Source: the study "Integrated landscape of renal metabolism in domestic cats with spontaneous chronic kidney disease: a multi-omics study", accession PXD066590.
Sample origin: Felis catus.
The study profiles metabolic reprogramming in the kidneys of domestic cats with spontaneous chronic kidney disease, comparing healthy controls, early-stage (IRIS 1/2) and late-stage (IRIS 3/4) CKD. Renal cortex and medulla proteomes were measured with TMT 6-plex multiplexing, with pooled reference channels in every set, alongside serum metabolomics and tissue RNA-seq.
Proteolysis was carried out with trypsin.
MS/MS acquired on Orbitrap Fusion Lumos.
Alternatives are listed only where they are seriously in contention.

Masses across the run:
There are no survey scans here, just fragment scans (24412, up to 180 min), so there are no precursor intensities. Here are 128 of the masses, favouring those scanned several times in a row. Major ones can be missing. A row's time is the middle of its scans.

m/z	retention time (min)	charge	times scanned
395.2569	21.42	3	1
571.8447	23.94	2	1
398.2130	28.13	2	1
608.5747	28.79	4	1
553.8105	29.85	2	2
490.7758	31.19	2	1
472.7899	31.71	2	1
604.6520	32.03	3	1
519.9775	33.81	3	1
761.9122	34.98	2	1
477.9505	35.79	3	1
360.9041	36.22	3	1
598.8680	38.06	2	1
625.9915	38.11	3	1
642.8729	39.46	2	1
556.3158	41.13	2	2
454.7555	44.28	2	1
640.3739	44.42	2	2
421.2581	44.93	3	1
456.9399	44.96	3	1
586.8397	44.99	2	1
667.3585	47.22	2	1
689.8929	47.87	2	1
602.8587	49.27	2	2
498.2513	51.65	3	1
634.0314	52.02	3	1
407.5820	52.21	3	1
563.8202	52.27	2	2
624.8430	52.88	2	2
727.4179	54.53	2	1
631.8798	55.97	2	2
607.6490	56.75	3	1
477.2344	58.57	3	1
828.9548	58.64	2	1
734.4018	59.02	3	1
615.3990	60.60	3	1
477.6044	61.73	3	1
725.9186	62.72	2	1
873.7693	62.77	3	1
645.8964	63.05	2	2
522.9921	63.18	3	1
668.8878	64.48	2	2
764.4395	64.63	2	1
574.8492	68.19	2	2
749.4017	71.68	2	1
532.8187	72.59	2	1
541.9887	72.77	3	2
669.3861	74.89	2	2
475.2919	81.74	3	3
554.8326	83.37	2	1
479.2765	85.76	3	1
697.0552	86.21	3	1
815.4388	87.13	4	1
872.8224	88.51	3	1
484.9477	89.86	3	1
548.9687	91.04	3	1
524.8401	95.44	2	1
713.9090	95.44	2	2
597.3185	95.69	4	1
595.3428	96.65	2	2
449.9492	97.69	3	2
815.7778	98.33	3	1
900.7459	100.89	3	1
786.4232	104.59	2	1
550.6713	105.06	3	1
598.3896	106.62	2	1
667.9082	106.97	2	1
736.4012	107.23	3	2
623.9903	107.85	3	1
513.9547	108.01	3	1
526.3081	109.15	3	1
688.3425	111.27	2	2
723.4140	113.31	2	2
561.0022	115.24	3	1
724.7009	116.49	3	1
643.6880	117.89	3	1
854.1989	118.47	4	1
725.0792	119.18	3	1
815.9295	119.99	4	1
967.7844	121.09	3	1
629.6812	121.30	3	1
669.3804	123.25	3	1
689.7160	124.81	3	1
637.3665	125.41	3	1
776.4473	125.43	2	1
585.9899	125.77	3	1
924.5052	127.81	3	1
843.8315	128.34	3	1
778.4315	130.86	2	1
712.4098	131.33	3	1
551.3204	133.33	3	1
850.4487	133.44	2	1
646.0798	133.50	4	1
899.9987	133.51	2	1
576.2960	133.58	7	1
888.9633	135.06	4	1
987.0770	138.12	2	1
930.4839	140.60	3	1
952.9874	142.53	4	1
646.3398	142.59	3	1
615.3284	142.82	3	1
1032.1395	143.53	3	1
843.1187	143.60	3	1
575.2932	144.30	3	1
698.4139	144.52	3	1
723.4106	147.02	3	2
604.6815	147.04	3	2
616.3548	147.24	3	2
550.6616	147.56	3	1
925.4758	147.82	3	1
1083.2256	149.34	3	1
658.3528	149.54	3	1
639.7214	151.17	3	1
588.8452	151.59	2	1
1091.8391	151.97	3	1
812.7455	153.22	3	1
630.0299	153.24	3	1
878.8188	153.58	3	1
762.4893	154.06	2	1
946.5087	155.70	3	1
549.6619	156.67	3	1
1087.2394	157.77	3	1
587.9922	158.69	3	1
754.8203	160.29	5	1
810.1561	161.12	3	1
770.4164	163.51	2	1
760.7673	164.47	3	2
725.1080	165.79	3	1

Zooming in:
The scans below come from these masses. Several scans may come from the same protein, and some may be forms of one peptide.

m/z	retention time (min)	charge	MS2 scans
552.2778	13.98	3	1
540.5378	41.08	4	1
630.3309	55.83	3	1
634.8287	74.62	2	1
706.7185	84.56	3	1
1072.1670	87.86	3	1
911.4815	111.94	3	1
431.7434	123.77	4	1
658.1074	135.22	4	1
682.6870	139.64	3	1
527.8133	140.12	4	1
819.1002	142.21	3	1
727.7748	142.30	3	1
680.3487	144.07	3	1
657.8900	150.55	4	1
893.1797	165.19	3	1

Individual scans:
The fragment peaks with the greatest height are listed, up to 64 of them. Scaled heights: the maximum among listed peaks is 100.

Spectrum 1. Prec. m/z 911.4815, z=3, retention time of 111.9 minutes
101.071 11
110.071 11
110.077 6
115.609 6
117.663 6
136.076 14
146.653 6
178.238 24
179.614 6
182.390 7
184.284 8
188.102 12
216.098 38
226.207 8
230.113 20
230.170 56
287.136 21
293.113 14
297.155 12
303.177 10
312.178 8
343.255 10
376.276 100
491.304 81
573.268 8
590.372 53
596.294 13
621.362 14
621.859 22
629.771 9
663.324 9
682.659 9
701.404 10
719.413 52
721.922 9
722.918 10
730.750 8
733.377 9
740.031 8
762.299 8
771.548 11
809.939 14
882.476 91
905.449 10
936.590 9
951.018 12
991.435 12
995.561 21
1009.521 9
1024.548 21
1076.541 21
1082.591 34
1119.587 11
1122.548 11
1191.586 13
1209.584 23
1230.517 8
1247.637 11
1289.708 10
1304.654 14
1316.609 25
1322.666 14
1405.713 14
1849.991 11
ID: NTALETLHQNSITQVSIYEVDK[TMT6plex], 98%
Source protein: Actin-related protein 2/3 complex subunit (A0ABI7WC10)
Fragment matches:
101.071 11 immonium Q
110.071 11 immonium H
110.077 6 n/a
115.609 6 n/a
117.663 6 n/a
136.076 14 immonium Y
146.653 6 n/a
178.238 24 n/a
179.614 6 n/a
182.390 7 n/a
184.284 8 n/a
188.102 12 a2
216.098 38 b2
226.207 8 n/a
230.113 20 TQ internal
230.170 56 whole tag
287.136 21 b3
293.113 14 YE internal
297.155 12 n/a
303.177 10 n/a
312.178 8 n/a
343.255 10 n/a
376.276 100 y1
491.304 81 y2
573.268 8 n/a
590.372 53 y3
596.294 13 b11-H2O^2
621.362 14 n/a
621.859 22 n/a
629.771 9 n/a
663.324 9 n/a
682.659 9 n/a
701.404 10 y4-H2O
719.413 52 y4
721.922 9 n/a
722.918 10 n/a
730.750 8 n/a
733.377 9 n/a
740.031 8 n/a
762.299 8 n/a
771.548 11 n/a
809.939 14 n/a
882.476 91 y5
905.449 10 n/a
936.590 9 n/a
951.018 12 n/a
991.435 12 n/a
995.561 21 y6
1009.521 9 n/a
1024.548 21 n/a
1076.541 21 n/a
1082.591 34 y7
1119.587 11 n/a
1122.548 11 b10
1191.586 13 b11-H2O
1209.584 23 b11
1230.517 8 n/a
1247.637 11 n/a
1289.708 10 n/a
1304.654 14 b12-H2O
1316.609 25 n/a
1322.666 14 b12
1405.713 14 b13-H2O
1849.991 11 n/a

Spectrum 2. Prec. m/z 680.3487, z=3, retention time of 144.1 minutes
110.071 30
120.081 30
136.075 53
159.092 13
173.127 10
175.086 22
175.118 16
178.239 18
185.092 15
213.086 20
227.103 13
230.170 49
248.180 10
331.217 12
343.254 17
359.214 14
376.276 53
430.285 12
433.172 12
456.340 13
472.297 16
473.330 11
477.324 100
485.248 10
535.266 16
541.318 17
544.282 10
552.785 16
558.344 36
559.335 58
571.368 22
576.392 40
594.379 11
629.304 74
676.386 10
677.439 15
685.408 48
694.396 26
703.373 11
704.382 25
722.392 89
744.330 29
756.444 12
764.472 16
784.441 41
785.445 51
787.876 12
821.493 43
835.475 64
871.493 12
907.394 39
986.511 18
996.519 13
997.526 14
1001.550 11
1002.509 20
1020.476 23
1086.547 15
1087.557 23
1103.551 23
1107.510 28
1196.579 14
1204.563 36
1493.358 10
ID: [TMT6plex]-ELSYLPSLYDYGAYR, 99%
Source protein: Complement component C7 (C7, A0ABI7YWA4)
Fragment matches:
110.071 30 n/a
120.081 30 n/a
136.075 53 immonium Y
159.092 13 n/a
173.127 10 n/a
175.086 22 n/a
175.118 16 y1
178.239 18 n/a
185.092 15 n/a
213.086 20 n/a
227.103 13 n/a
230.170 49 whole tag
248.180 10 n/a
331.217 12 a1
343.254 17 n/a
359.214 14 b1
376.276 53 n/a
430.285 12 n/a
433.172 12 n/a
456.340 13 n/a
472.297 16 b2
473.330 11 n/a
477.324 100 n/a
485.248 10 n/a
535.266 16 n/a
541.318 17 b3-H2O
544.282 10 n/a
552.785 16 n/a
558.344 36 n/a
559.335 58 n/a
571.368 22 n/a
576.392 40 n/a
594.379 11 n/a
629.304 74 y5
676.386 10 n/a
677.439 15 n/a
685.408 48 n/a
694.396 26 a4
703.373 11 n/a
704.382 25 b4-H2O
722.392 89 b4
744.330 29 y6
756.444 12 n/a
764.472 16 n/a
784.441 41 n/a
785.445 51 n/a
787.876 12 n/a
821.493 43 n/a
835.475 64 b5
871.493 12 n/a
907.394 39 y7
986.511 18 n/a
996.519 13 n/a
997.526 14 n/a
1001.550 11 b7-H2O
1002.509 20 n/a
1020.476 23 y8
1086.547 15 n/a
1087.557 23 n/a
1103.551 23 n/a
1107.510 28 y9
1196.579 14 n/a
1204.563 36 y10
1493.358 10 n/a

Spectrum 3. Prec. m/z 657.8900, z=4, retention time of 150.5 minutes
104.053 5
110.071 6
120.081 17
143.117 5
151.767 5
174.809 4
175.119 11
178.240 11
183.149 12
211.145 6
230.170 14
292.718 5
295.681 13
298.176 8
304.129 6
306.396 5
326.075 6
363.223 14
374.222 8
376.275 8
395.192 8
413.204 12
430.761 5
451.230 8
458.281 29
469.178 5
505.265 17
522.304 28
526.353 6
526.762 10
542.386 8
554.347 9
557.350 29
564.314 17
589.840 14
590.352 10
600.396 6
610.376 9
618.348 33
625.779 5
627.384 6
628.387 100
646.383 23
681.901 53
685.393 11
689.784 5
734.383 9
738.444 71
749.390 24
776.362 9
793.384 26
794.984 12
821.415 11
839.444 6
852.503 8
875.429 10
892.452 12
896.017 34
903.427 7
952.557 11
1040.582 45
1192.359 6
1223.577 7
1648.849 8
ID: [TMT6plex]-LDVAPISDIIAIK[TMT6plex]SPDTFVR, 99%
Source protein: Electron transfer flavoprotein subunit alpha, mitochondrial (ETFA, A0ABI7Y222)
Fragment matches:
104.053 5 n/a
110.071 6 n/a
120.081 17 immonium F
143.117 5 n/a
151.767 5 n/a
174.809 4 n/a
175.119 11 y1
178.240 11 n/a
183.149 12 PI-CO internal
211.145 6 PI internal
230.170 14 whole tag
292.718 5 n/a
295.681 13 n/a
298.176 8 PIS internal
304.129 6 n/a
306.396 5 n/a
326.075 6 n/a
363.223 14 n/a
374.222 8 n/a
376.275 8 n/a
395.192 8 n/a
413.204 12 PISD internal
430.761 5 n/a
451.230 8 n/a
458.281 29 b2
469.178 5 n/a
505.265 17 n/a
522.304 28 y4
526.353 6 n/a
526.762 10 n/a
542.386 8 AIK[TMT6plex] internal
554.347 9 n/a
557.350 29 b3
564.314 17 n/a
589.840 14 y8^2
590.352 10 n/a
600.396 6 a4
610.376 9 b4-H2O
618.348 33 n/a
625.779 5 n/a
627.384 6 n/a
628.387 100 b4
646.383 23 y9^2
681.901 53 y10^2
685.393 11 n/a
689.784 5 n/a
734.383 9 y6
738.444 71 y11^2
749.390 24 n/a
776.362 9 n/a
793.384 26 n/a
794.984 12 y12^2
821.415 11 y7
839.444 6 n/a
852.503 8 y13^2
875.429 10 n/a
892.452 12 n/a
896.017 34 y14^2
903.427 7 n/a
952.557 11 y15^2
1040.582 45 b8
1192.359 6 n/a
1223.577 7 n/a
1648.849 8 n/a

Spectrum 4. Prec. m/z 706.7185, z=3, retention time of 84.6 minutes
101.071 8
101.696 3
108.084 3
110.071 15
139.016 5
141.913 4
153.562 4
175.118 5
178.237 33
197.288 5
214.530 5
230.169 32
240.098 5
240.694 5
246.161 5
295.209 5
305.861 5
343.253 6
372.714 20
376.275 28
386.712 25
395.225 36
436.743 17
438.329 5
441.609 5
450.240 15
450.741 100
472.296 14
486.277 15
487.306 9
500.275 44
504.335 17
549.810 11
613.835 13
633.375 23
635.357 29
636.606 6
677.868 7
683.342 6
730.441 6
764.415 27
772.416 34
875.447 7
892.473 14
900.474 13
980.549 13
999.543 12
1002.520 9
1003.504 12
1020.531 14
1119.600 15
ID: [TMT6plex]-LEYHQVVQQMEQK[TMT6plex], 99%
Source protein: EF-hand domain-containing protein (NUCB2, A0ABI7XS89)
Fragment matches:
101.071 8 immonium Q
101.696 3 n/a
108.084 3 n/a
110.071 15 immonium H
139.016 5 n/a
141.913 4 n/a
153.562 4 n/a
175.118 5 n/a
178.237 33 n/a
197.288 5 n/a
214.530 5 n/a
230.169 32 whole tag
240.098 5 n/a
240.694 5 n/a
246.161 5 n/a
295.209 5 n/a
305.861 5 n/a
343.253 6 b1
372.714 20 n/a
376.275 28 y1
386.712 25 b4^2
395.225 36 n/a
436.743 17 n/a
438.329 5 n/a
441.609 5 n/a
450.240 15 n/a
450.741 100 b5^2
472.296 14 b2
486.277 15 n/a
487.306 9 y2-NH3
500.275 44 b6^2
504.335 17 y2
549.810 11 b7^2
613.835 13 b8^2
633.375 23 y3
635.357 29 b3
636.606 6 n/a
677.868 7 b9^2
683.342 6 n/a
730.441 6 n/a
764.415 27 y4
772.416 34 b4
875.447 7 y5-NH3
892.473 14 y5
900.474 13 b5
980.549 13 n/a
999.543 12 b6
1002.520 9 y6-H2O
1003.504 12 y6-NH3
1020.531 14 y6
1119.600 15 y7

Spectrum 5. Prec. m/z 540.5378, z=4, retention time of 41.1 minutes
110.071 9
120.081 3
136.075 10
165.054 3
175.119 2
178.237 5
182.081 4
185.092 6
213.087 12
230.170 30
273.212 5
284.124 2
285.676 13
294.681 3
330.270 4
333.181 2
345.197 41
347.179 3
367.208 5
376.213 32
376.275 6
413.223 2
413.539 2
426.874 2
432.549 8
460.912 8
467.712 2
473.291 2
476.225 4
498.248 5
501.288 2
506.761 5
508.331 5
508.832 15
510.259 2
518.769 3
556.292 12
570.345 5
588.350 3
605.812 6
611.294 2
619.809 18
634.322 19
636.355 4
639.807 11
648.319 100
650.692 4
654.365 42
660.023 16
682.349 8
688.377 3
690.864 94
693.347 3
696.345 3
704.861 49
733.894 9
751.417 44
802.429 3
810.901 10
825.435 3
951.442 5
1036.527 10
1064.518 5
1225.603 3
ID: [TMT6plex]-DPNHYRPEGLPDK[TMT6plex]Y, 99%
Source protein: Serum amyloid A protein (SAA, Q1T772)
Fragment matches:
110.071 9 immonium H
120.081 3 n/a
136.075 10 immonium Y
165.054 3 n/a
175.119 2 n/a
178.237 5 n/a
182.081 4 y1
185.092 6 PD-CO internal
213.087 12 PD internal
230.170 30 whole tag
273.212 5 n/a
284.124 2 PEG internal
285.676 13 n/a
294.681 3 n/a
330.270 4 n/a
333.181 2 n/a
345.197 41 b1
347.179 3 b4^2
367.208 5 y4-H2O^2
376.213 32 y4^2
376.275 6 n/a
413.223 2 n/a
413.539 2 b8^3
426.874 2 n/a
432.549 8 b9^3
460.912 8 n/a
467.712 2 n/a
473.291 2 DK[TMT6plex] internal
476.225 4 n/a
498.248 5 b6-NH3^2
501.288 2 n/a
506.761 5 b6^2
508.331 5 n/a
508.832 15 n/a
510.259 2 n/a
518.769 3 n/a
556.292 12 b3
570.345 5 PDK[TMT6plex] internal
588.350 3 n/a
605.812 6 n/a
611.294 2 b8-NH3^2
619.809 18 b8^2
634.322 19 n/a
636.355 4 y3-H2O
639.807 11 b9-NH3^2
648.319 100 b9^2
650.692 4 n/a
654.365 42 y3
660.023 16 b13^3
682.349 8 n/a
688.377 3 n/a
690.864 94 n/a
693.347 3 b4
696.345 3 b10-NH3^2
704.861 49 b10^2
733.894 9 y10^2
751.417 44 y4
802.429 3 y11^2
810.901 10 b12^2
825.435 3 n/a
951.442 5 n/a
1036.527 10 n/a
1064.518 5 n/a
1225.603 3 n/a

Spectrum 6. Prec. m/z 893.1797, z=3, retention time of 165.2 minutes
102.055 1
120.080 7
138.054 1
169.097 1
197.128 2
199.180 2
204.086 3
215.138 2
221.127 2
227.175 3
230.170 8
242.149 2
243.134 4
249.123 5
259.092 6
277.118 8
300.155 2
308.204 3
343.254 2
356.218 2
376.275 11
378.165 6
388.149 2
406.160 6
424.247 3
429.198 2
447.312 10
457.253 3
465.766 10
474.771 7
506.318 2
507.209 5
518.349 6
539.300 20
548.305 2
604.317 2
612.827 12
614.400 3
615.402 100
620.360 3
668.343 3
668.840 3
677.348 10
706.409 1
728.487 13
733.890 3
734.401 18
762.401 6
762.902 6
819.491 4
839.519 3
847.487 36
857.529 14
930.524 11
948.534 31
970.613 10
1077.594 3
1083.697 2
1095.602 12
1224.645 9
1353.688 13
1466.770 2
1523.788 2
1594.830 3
ID: [TMT6plex]-LYNNITFEELGALLEIPAAK[TMT6plex], 99%
Source protein: COP9 signalosome complex subunit 4 (COPS4, A0ABI7Y5P5)
Fragment matches:
102.055 1 immonium E
120.080 7 immonium F
138.054 1 n/a
169.097 1 PA internal
197.128 2 IT-H2O internal
199.180 2 LL-CO internal
204.086 3 n/a
215.138 2 IT internal
221.127 2 TF-CO internal
227.175 3 LL internal
230.170 8 whole tag
242.149 2 LGA internal
243.134 4 EL internal
249.123 5 TF internal
259.092 6 EE internal
277.118 8 FE internal
300.155 2 ELG internal
308.204 3 y4^2
343.254 2 b1
356.218 2 LLE internal
376.275 11 y1
378.165 6 TFE internal
388.149 2 FEE-H2O internal
406.160 6 FEE internal
424.247 3 n/a
429.198 2 EELG internal
447.312 10 y2
457.253 3 n/a
465.766 10 n/a
474.771 7 n/a
506.318 2 b2
507.209 5 TFEE internal
518.349 6 y3
539.300 20 n/a
548.305 2 n/a
604.317 2 n/a
612.827 12 n/a
614.400 3 n/a
615.402 100 y4
620.360 3 b3
668.343 3 n/a
668.840 3 n/a
677.348 10 n/a
706.409 1 a4
728.487 13 y5
733.890 3 n/a
734.401 18 b4
762.401 6 n/a
762.902 6 n/a
819.491 4 a5
839.519 3 y6-H2O
847.487 36 b5
857.529 14 y6
930.524 11 b6-H2O
948.534 31 b6
970.613 10 y7
1077.594 3 b7-H2O
1083.697 2 y8
1095.602 12 b7
1224.645 9 b8
1353.688 13 b9
1466.770 2 b10
1523.788 2 b11
1594.830 3 b12

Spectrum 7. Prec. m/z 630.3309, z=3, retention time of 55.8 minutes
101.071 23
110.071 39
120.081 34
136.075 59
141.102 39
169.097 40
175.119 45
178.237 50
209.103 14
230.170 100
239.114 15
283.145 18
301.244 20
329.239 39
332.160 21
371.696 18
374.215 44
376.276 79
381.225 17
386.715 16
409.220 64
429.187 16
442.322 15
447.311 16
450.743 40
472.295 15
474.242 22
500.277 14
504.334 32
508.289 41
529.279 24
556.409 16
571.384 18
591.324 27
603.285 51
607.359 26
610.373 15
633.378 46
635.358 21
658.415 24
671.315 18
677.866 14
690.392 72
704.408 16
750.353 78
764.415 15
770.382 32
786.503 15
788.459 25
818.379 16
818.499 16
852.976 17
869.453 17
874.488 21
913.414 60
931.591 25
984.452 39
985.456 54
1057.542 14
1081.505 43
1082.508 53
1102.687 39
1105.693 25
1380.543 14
Against scan 4, the neutral mass is about 229.16 Da lighter. Shared peaks include that scan's y1, y2, y3 and y4. Shifted by that mass: scan 4's b5 to 671.32, b6 to 770.38.
ID: LEYHQVVQQMEQK[TMT6plex], 95%
Source protein: EF-hand domain-containing protein (NUCB2, A0ABI7XS89)
Fragment matches:
101.071 23 immonium Q
110.071 39 immonium H
120.081 34 n/a
136.075 59 immonium Y
141.102 39 n/a
169.097 40 n/a
175.119 45 n/a
178.237 50 n/a
209.103 14 n/a
230.170 100 whole tag
239.114 15 n/a
283.145 18 n/a
301.244 20 n/a
329.239 39 n/a
332.160 21 n/a
371.696 18 n/a
374.215 44 n/a
376.276 79 y1
381.225 17 n/a
386.715 16 n/a
409.220 64 n/a
429.187 16 n/a
442.322 15 n/a
447.311 16 n/a
450.743 40 n/a
472.295 15 n/a
474.242 22 n/a
500.277 14 n/a
504.334 32 y2
508.289 41 n/a
529.279 24 n/a
556.409 16 n/a
571.384 18 n/a
591.324 27 n/a
603.285 51 n/a
607.359 26 n/a
610.373 15 n/a
633.378 46 y3
635.358 21 n/a
658.415 24 n/a
671.315 18 b5
677.866 14 n/a
690.392 72 n/a
704.408 16 n/a
750.353 78 n/a
764.415 15 y4
770.382 32 b6
786.503 15 n/a
788.459 25 n/a
818.379 16 n/a
818.499 16 n/a
852.976 17 n/a
869.453 17 b7
874.488 21 n/a
913.414 60 n/a
931.591 25 n/a
984.452 39 n/a
985.456 54 n/a
1057.542 14 n/a
1081.505 43 n/a
1082.508 53 n/a
1102.687 39 n/a
1105.693 25 n/a
1380.543 14 n/a

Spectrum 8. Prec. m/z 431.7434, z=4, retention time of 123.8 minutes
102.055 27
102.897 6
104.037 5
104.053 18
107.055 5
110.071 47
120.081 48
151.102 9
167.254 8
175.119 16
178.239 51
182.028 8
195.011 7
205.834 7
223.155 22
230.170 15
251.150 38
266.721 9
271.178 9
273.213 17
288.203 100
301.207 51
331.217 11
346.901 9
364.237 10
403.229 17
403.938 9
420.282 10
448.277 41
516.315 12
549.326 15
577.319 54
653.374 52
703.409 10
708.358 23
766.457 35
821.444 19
ID: [TMT6plex]-AFEMLHLHLDLR, 99%
Source protein: Peptidase M1 leukotriene A4 hydrolase/aminopeptidase C-terminal domain-containing protein (RNPEP, A0ABI7YND1)
Fragment matches:
102.055 27 immonium E
102.897 6 n/a
104.037 5 n/a
104.053 18 immonium M
107.055 5 n/a
110.071 47 immonium H
120.081 48 immonium F
151.102 9 n/a
167.254 8 n/a
175.119 16 y1
178.239 51 n/a
182.028 8 n/a
195.011 7 n/a
205.834 7 n/a
223.155 22 LH-CO internal
230.170 15 whole tag
251.150 38 LH internal
266.721 9 n/a
271.178 9 y2-NH3
273.213 17 a1
288.203 100 y2
301.207 51 b1
331.217 11 n/a
346.901 9 n/a
364.237 10 LHL internal
403.229 17 y3
403.938 9 n/a
420.282 10 a2
448.277 41 b2
516.315 12 y4
549.326 15 a3
577.319 54 b3
653.374 52 y5
703.409 10 n/a
708.358 23 b4
766.457 35 y6
821.444 19 b5

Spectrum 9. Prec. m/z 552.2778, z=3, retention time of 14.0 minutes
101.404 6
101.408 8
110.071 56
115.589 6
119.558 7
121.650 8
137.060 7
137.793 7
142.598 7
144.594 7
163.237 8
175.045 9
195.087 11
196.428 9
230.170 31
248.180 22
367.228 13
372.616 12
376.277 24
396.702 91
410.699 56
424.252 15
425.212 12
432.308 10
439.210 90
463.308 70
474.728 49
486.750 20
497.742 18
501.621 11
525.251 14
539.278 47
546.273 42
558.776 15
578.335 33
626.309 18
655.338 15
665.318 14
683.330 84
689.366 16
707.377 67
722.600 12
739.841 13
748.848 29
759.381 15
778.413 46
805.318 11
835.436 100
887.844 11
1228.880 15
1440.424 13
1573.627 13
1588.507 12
ID: [TMT6plex]-HGN[Deamidated]SGHGAEDSK[TMT6plex], 99%
Source protein: Serum amyloid A protein (SAA, Q1T772)
Fragment matches:
101.404 6 n/a
101.408 8 n/a
110.071 56 immonium H
115.589 6 n/a
119.558 7 n/a
121.650 8 n/a
137.060 7 n/a
137.793 7 n/a
142.598 7 n/a
144.594 7 n/a
163.237 8 n/a
175.045 9 n/a
195.087 11 GH internal
196.428 9 n/a
230.170 31 whole tag
248.180 22 n/a
367.228 13 b1
372.616 12 n/a
376.277 24 y1
396.702 91 n/a
410.699 56 b6^2
424.252 15 b2
425.212 12 n/a
432.308 10 n/a
439.210 90 b7^2
463.308 70 y2
474.728 49 b8^2
486.750 20 y7^2
497.742 18 n/a
501.621 11 n/a
525.251 14 n/a
539.278 47 b3
546.273 42 precursor-H2O^3
558.776 15 y9^2
578.335 33 y3
626.309 18 b4
655.338 15 a5
665.318 14 b5-H2O
683.330 84 b5
689.366 16 y4-H2O
707.377 67 y4
722.600 12 n/a
739.841 13 n/a
748.848 29 n/a
759.381 15 n/a
778.413 46 y5
805.318 11 n/a
835.436 100 y6
887.844 11 n/a
1228.880 15 n/a
1440.424 13 n/a
1573.627 13 n/a
1588.507 12 n/a

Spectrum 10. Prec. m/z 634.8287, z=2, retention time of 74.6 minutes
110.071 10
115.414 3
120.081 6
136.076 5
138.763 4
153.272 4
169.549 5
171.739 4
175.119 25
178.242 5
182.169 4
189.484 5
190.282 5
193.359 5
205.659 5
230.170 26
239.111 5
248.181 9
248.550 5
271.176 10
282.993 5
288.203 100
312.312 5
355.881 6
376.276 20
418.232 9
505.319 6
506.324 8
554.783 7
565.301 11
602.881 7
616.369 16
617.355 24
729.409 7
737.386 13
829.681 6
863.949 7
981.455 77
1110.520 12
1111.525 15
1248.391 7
ID: no peptide assigned

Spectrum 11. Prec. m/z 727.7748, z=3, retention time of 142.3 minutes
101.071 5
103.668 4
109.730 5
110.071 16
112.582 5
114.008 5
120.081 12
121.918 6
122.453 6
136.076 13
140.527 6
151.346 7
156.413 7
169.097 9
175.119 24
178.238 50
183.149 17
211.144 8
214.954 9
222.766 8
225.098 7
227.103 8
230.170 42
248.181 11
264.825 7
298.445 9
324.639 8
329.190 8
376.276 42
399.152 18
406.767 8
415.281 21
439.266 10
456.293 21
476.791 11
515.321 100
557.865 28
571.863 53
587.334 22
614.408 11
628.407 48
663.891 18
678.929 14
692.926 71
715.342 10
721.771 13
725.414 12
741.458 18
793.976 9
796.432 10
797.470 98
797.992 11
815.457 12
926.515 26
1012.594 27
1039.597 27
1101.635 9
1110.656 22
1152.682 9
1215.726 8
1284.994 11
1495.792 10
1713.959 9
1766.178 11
ID: [TMT6plex]-LK[TMT6plex]EAELLEPLMPAIR, 99%
Source protein: Coatomer subunit beta (COPB1, A0ABI7YNT6)
Fragment matches:
101.071 5 n/a
103.668 4 n/a
109.730 5 n/a
110.071 16 n/a
112.582 5 n/a
114.008 5 n/a
120.081 12 n/a
121.918 6 n/a
122.453 6 n/a
136.076 13 n/a
140.527 6 n/a
151.346 7 n/a
156.413 7 n/a
169.097 9 PA internal
175.119 24 y1
178.238 50 n/a
183.149 17 PL-CO internal
211.144 8 PL internal
214.954 9 n/a
222.766 8 n/a
225.098 7 n/a
227.103 8 EP internal
230.170 42 whole tag
248.181 11 n/a
264.825 7 n/a
298.445 9 n/a
324.639 8 n/a
329.190 8 n/a
376.276 42 n/a
399.152 18 n/a
406.767 8 b3-NH3^2
415.281 21 b3^2
439.266 10 y4-NH3
456.293 21 y4
476.791 11 n/a
515.321 100 b5^2
557.865 28 n/a
571.863 53 b6^2
587.334 22 y5
614.408 11 n/a
628.407 48 b7^2
663.891 18 n/a
678.929 14 n/a
692.926 71 b8^2
715.342 10 n/a
721.771 13 precursor-H2O^3
725.414 12 n/a
741.458 18 b9^2
793.976 9 n/a
796.432 10 n/a
797.470 98 y7
797.992 11 b10^2
815.457 12 n/a
926.515 26 y8
1012.594 27 n/a
1039.597 27 y9
1101.635 9 n/a
1110.656 22 n/a
1152.682 9 y10
1215.726 8 n/a
1284.994 11 n/a
1495.792 10 n/a
1713.959 9 n/a
1766.178 11 n/a

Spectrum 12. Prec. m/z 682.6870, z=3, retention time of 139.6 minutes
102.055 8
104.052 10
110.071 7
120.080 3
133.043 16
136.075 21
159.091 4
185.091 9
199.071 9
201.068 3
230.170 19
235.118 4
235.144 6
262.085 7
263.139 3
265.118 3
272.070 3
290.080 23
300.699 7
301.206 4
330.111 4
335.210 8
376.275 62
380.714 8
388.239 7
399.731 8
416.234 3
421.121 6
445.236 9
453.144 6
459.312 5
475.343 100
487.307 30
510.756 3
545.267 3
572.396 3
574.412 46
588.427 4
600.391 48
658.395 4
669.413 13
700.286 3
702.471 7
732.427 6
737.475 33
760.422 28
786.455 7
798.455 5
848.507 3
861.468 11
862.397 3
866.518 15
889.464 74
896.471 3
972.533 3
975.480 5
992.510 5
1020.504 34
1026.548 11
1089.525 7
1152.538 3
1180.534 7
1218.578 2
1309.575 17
ID: [TMT6plex]-ASVLC[Carbamidomethyl]EMC[Carbamidomethyl]EYVVK[TMT6plex], 99%
Source protein: Prosaposin (PSAP, A0ABI7YHN0)
Fragment matches:
102.055 8 immonium E
104.052 10 immonium M
110.071 7 n/a
120.080 3 n/a
133.043 16 immonium C(cam)
136.075 21 immonium Y
159.091 4 n/a
185.091 9 n/a
199.071 9 n/a
201.068 3 n/a
230.170 19 whole tag
235.118 4 n/a
235.144 6 YV-CO internal
262.085 7 C[Carbamidomethyl]E-CO internal
263.139 3 YV internal
265.118 3 n/a
272.070 3 C[Carbamidomethyl]E-H2O internal
290.080 23 C[Carbamidomethyl]E internal
300.699 7 n/a
301.206 4 b1
330.111 4 n/a
335.210 8 n/a
376.275 62 y1
380.714 8 n/a
388.239 7 b2
399.731 8 n/a
416.234 3 n/a
421.121 6 C[Carbamidomethyl]EM internal
445.236 9 n/a
453.144 6 C[Carbamidomethyl]EY internal
459.312 5 a3
475.343 100 y2
487.307 30 b3
510.756 3 n/a
545.267 3 n/a
572.396 3 a4
574.412 46 y3
588.427 4 n/a
600.391 48 b4
658.395 4 n/a
669.413 13 n/a
700.286 3 n/a
702.471 7 n/a
732.427 6 a5
737.475 33 y4
760.422 28 b5
786.455 7 n/a
798.455 5 n/a
848.507 3 y5-H2O
861.468 11 a6
862.397 3 n/a
866.518 15 y5
889.464 74 b6
896.471 3 n/a
972.533 3 n/a
975.480 5 n/a
992.510 5 a7
1020.504 34 b7
1026.548 11 y6
1089.525 7 n/a
1152.538 3 a8
1180.534 7 b8
1218.578 2 n/a
1309.575 17 b9

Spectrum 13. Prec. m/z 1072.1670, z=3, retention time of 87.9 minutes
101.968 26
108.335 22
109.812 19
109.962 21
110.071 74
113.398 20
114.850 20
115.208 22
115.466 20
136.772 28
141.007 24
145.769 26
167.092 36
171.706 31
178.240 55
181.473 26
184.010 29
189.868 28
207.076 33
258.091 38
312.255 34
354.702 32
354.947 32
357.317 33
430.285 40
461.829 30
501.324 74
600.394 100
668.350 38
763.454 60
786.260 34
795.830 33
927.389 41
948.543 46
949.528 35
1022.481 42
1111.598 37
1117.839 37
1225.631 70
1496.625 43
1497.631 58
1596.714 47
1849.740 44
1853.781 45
ID: [TMT6plex]-SIAVYGQYGGHPC[Carbamidomethyl]VGNAFETQSC[Carbamidomethyl]EPTR, 90%
Source protein: Complement component C7 (C7, A0ABI7YWA4)
Fragment matches:
101.968 26 n/a
108.335 22 n/a
109.812 19 n/a
109.962 21 n/a
110.071 74 immonium H
113.398 20 n/a
114.850 20 n/a
115.208 22 n/a
115.466 20 n/a
136.772 28 n/a
141.007 24 n/a
145.769 26 n/a
167.092 36 n/a
171.706 31 n/a
178.240 55 n/a
181.473 26 n/a
184.010 29 n/a
189.868 28 n/a
207.076 33 n/a
258.091 38 n/a
312.255 34 n/a
354.702 32 n/a
354.947 32 n/a
357.317 33 n/a
430.285 40 b2
461.829 30 n/a
501.324 74 b3
600.394 100 b4
668.350 38 n/a
763.454 60 b5
786.260 34 n/a
795.830 33 n/a
927.389 41 n/a
948.543 46 b7
949.528 35 n/a
1022.481 42 n/a
1111.598 37 b8
1117.839 37 n/a
1225.631 70 b10
1496.625 43 y13
1497.631 58 y13 iso1
1596.714 47 n/a
1849.740 44 n/a
1853.781 45 n/a

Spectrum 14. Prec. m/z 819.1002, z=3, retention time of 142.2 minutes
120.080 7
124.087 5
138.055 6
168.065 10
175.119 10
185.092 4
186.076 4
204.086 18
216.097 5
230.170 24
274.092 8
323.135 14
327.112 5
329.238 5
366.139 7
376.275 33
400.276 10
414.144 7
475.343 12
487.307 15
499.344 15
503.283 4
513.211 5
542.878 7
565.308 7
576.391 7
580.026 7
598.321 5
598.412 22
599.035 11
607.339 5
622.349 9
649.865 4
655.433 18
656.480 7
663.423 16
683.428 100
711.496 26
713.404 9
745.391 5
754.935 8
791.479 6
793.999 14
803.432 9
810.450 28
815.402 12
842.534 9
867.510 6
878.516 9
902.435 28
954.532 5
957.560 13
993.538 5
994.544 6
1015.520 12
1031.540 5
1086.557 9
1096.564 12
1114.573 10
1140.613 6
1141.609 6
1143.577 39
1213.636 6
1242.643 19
ID: [TMT6plex]-LGSPVPSC[Carbamidomethyl]SVVGAISSYYVQR, 99%
Source protein: Xylulose kinase (XYLB, A0ABI7WP69)
Fragment matches:
120.080 7 n/a
124.087 5 n/a
138.055 6 n/a
168.065 10 n/a
175.119 10 y1
185.092 4 n/a
186.076 4 n/a
204.086 18 n/a
216.097 5 n/a
230.170 24 whole tag
274.092 8 n/a
323.135 14 n/a
327.112 5 n/a
329.238 5 n/a
366.139 7 n/a
376.275 33 n/a
400.276 10 b2
414.144 7 n/a
475.343 12 n/a
487.307 15 b3
499.344 15 n/a
503.283 4 n/a
513.211 5 n/a
542.878 7 n/a
565.308 7 y4
576.391 7 n/a
580.026 7 n/a
598.321 5 n/a
598.412 22 n/a
599.035 11 n/a
607.339 5 n/a
622.349 9 n/a
649.865 4 n/a
655.433 18 a5
656.480 7 n/a
663.423 16 n/a
683.428 100 b5
711.496 26 n/a
713.404 9 n/a
745.391 5 n/a
754.935 8 n/a
791.479 6 n/a
793.999 14 n/a
803.432 9 n/a
810.450 28 n/a
815.402 12 y6
842.534 9 n/a
867.510 6 b7
878.516 9 n/a
902.435 28 y7
954.532 5 n/a
957.560 13 n/a
993.538 5 n/a
994.544 6 n/a
1015.520 12 y8
1031.540 5 n/a
1086.557 9 y9
1096.564 12 b9-H2O
1114.573 10 b9
1140.613 6 n/a
1141.609 6 n/a
1143.577 39 y10
1213.636 6 b10
1242.643 19 y11

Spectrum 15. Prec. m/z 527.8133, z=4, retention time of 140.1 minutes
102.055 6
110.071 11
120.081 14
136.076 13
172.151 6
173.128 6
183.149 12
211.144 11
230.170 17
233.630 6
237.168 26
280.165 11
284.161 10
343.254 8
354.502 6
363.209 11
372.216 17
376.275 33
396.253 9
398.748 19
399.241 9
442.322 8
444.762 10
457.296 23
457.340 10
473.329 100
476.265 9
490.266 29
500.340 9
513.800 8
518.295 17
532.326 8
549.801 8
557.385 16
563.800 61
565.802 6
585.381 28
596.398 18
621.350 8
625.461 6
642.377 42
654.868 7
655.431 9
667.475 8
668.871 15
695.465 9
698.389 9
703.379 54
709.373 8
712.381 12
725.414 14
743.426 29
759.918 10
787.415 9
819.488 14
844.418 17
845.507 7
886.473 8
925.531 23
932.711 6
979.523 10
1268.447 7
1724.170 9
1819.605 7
ID: [TMT6plex]-LLEPHC[Carbamidomethyl]FPLSLVPK[TMT6plex], 99%
Source protein: Complement component C7 (C7, A0ABI7YWA4)
Fragment matches:
102.055 6 immonium E
110.071 11 immonium H
120.081 14 immonium F
136.076 13 n/a
172.151 6 n/a
173.128 6 n/a
183.149 12 PL-CO internal
211.144 11 PL internal
230.170 17 whole tag
233.630 6 n/a
237.168 26 y2^2
280.165 11 n/a
284.161 10 n/a
343.254 8 b1
354.502 6 n/a
363.209 11 n/a
372.216 17 n/a
376.275 33 y1
396.253 9 n/a
398.748 19 n/a
399.241 9 n/a
442.322 8 n/a
444.762 10 n/a
457.296 23 n/a
457.340 10 n/a
473.329 100 y2
476.265 9 n/a
490.266 29 b6^2
500.340 9 n/a
513.800 8 n/a
518.295 17 n/a
532.326 8 n/a
549.801 8 n/a
557.385 16 a3
563.800 61 b7^2
565.802 6 n/a
585.381 28 b3
596.398 18 n/a
621.350 8 n/a
625.461 6 n/a
642.377 42 n/a
654.868 7 n/a
655.431 9 n/a
667.475 8 y4-H2O
668.871 15 b9^2
695.465 9 n/a
698.389 9 n/a
703.379 54 b10-H2O^2
709.373 8 n/a
712.381 12 b10^2
725.414 14 n/a
743.426 29 n/a
759.918 10 b11-H2O^2
787.415 9 n/a
819.488 14 b5
844.418 17 n/a
845.507 7 n/a
886.473 8 n/a
925.531 23 n/a
932.711 6 n/a
979.523 10 b6
1268.447 7 n/a
1724.170 9 n/a
1819.605 7 n/a

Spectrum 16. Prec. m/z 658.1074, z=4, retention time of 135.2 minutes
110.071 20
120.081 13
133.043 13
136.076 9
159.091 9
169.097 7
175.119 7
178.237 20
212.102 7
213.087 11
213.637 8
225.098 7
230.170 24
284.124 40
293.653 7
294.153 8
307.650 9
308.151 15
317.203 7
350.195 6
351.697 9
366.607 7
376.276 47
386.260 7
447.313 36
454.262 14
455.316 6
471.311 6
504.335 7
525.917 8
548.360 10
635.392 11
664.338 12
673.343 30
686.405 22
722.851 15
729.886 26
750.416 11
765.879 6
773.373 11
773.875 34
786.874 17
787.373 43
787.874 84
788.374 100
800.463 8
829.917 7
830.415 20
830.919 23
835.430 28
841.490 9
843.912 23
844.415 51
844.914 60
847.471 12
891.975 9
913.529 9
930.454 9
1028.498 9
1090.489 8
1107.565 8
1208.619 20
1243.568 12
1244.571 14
ID: [TMT6plex]-QLLTDFC[Carbamidomethyl]THLPNLPDSTAK[TMT6plex], 99%
Source protein: COP9 signalosome complex subunit 4 (COPS4, A0ABI7Y5P5)
Fragment matches:
110.071 20 immonium H
120.081 13 immonium F
133.043 13 immonium C(cam)
136.076 9 n/a
159.091 9 n/a
169.097 7 n/a
175.119 7 n/a
178.237 20 n/a
212.102 7 n/a
213.087 11 n/a
213.637 8 n/a
225.098 7 n/a
230.170 24 whole tag
284.124 40 n/a
293.653 7 n/a
294.153 8 n/a
307.650 9 n/a
308.151 15 n/a
317.203 7 n/a
350.195 6 n/a
351.697 9 n/a
366.607 7 n/a
376.276 47 y1
386.260 7 n/a
447.313 36 y2
454.262 14 n/a
455.316 6 n/a
471.311 6 b2
504.335 7 n/a
525.917 8 n/a
548.360 10 y3
635.392 11 y4
664.338 12 b9-H2O^2
673.343 30 b9^2
686.405 22 n/a
722.851 15 n/a
729.886 26 b10^2
750.416 11 y5
765.879 6 n/a
773.373 11 n/a
773.875 34 n/a
786.874 17 n/a
787.373 43 n/a
787.874 84 n/a
788.374 100 n/a
800.463 8 b5
829.917 7 n/a
830.415 20 n/a
830.919 23 n/a
835.430 28 b12^2
841.490 9 n/a
843.912 23 n/a
844.415 51 n/a
844.914 60 n/a
847.471 12 y6
891.975 9 b13^2
913.529 9 n/a
930.454 9 n/a
1028.498 9 n/a
1090.489 8 n/a
1107.565 8 b7
1208.619 20 b8
1243.568 12 n/a
1244.571 14 n/a

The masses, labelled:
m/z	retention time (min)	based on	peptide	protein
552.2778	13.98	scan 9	[TMT6plex]-HGN[Deamidated]SGHGAEDSK[TMT6plex]	SAA
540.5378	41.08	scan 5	[TMT6plex]-DPNHYRPEGLPDK[TMT6plex]Y	SAA
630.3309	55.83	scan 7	LEYHQVVQQMEQK[TMT6plex]	NUCB2
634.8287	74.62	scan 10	unknown	-
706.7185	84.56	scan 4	[TMT6plex]-LEYHQVVQQMEQK[TMT6plex]	NUCB2
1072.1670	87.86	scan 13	[TMT6plex]-SIAVYGQYGGHPC[Carbamidomethyl]VGNAFETQSC[Carbamidomethyl]EPTR	Complement component C7 (A0ABI7YWA4)
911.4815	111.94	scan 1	NTALETLHQNSITQVSIYEVDK[TMT6plex]	Actin-related protein 2/3 complex subunit (A0ABI7WC10)
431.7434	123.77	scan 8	[TMT6plex]-AFEMLHLHLDLR	RNPEP
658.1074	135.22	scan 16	[TMT6plex]-QLLTDFC[Carbamidomethyl]THLPNLPDSTAK[TMT6plex]	COPS4
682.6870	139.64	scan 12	[TMT6plex]-ASVLC[Carbamidomethyl]EMC[Carbamidomethyl]EYVVK[TMT6plex]	PSAP
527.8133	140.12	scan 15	[TMT6plex]-LLEPHC[Carbamidomethyl]FPLSLVPK[TMT6plex]	Complement component C7 (A0ABI7YWA4)
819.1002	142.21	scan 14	[TMT6plex]-LGSPVPSC[Carbamidomethyl]SVVGAISSYYVQR	XYLB
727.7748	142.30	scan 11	[TMT6plex]-LK[TMT6plex]EAELLEPLMPAIR	COPB1
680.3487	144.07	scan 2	[TMT6plex]-ELSYLPSLYDYGAYR	Complement component C7 (A0ABI7YWA4)
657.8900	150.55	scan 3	[TMT6plex]-LDVAPISDIIAIK[TMT6plex]SPDTFVR	ETFA
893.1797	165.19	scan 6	[TMT6plex]-LYNNITFEELGALLEIPAAK[TMT6plex]	COPS4

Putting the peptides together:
- Scans 2, 13 and 15: 3 peptides of Complement component C7 (C7, A0ABI7YWA4). These scans cover residues 72-98, 300-314 and 605-618 of its 893 residues.
- Scans 5 and 9: 2 peptides of Serum amyloid A protein (SAA, Q1T772). These scans cover residues 91-102 and 116-129 of its 129 residues.
- Scans 6 and 16: 2 peptides of COP9 signalosome complex subunit 4 (COPS4, A0ABI7Y5P5). These scans cover residues 64-82 and 315-334 of its 406 residues.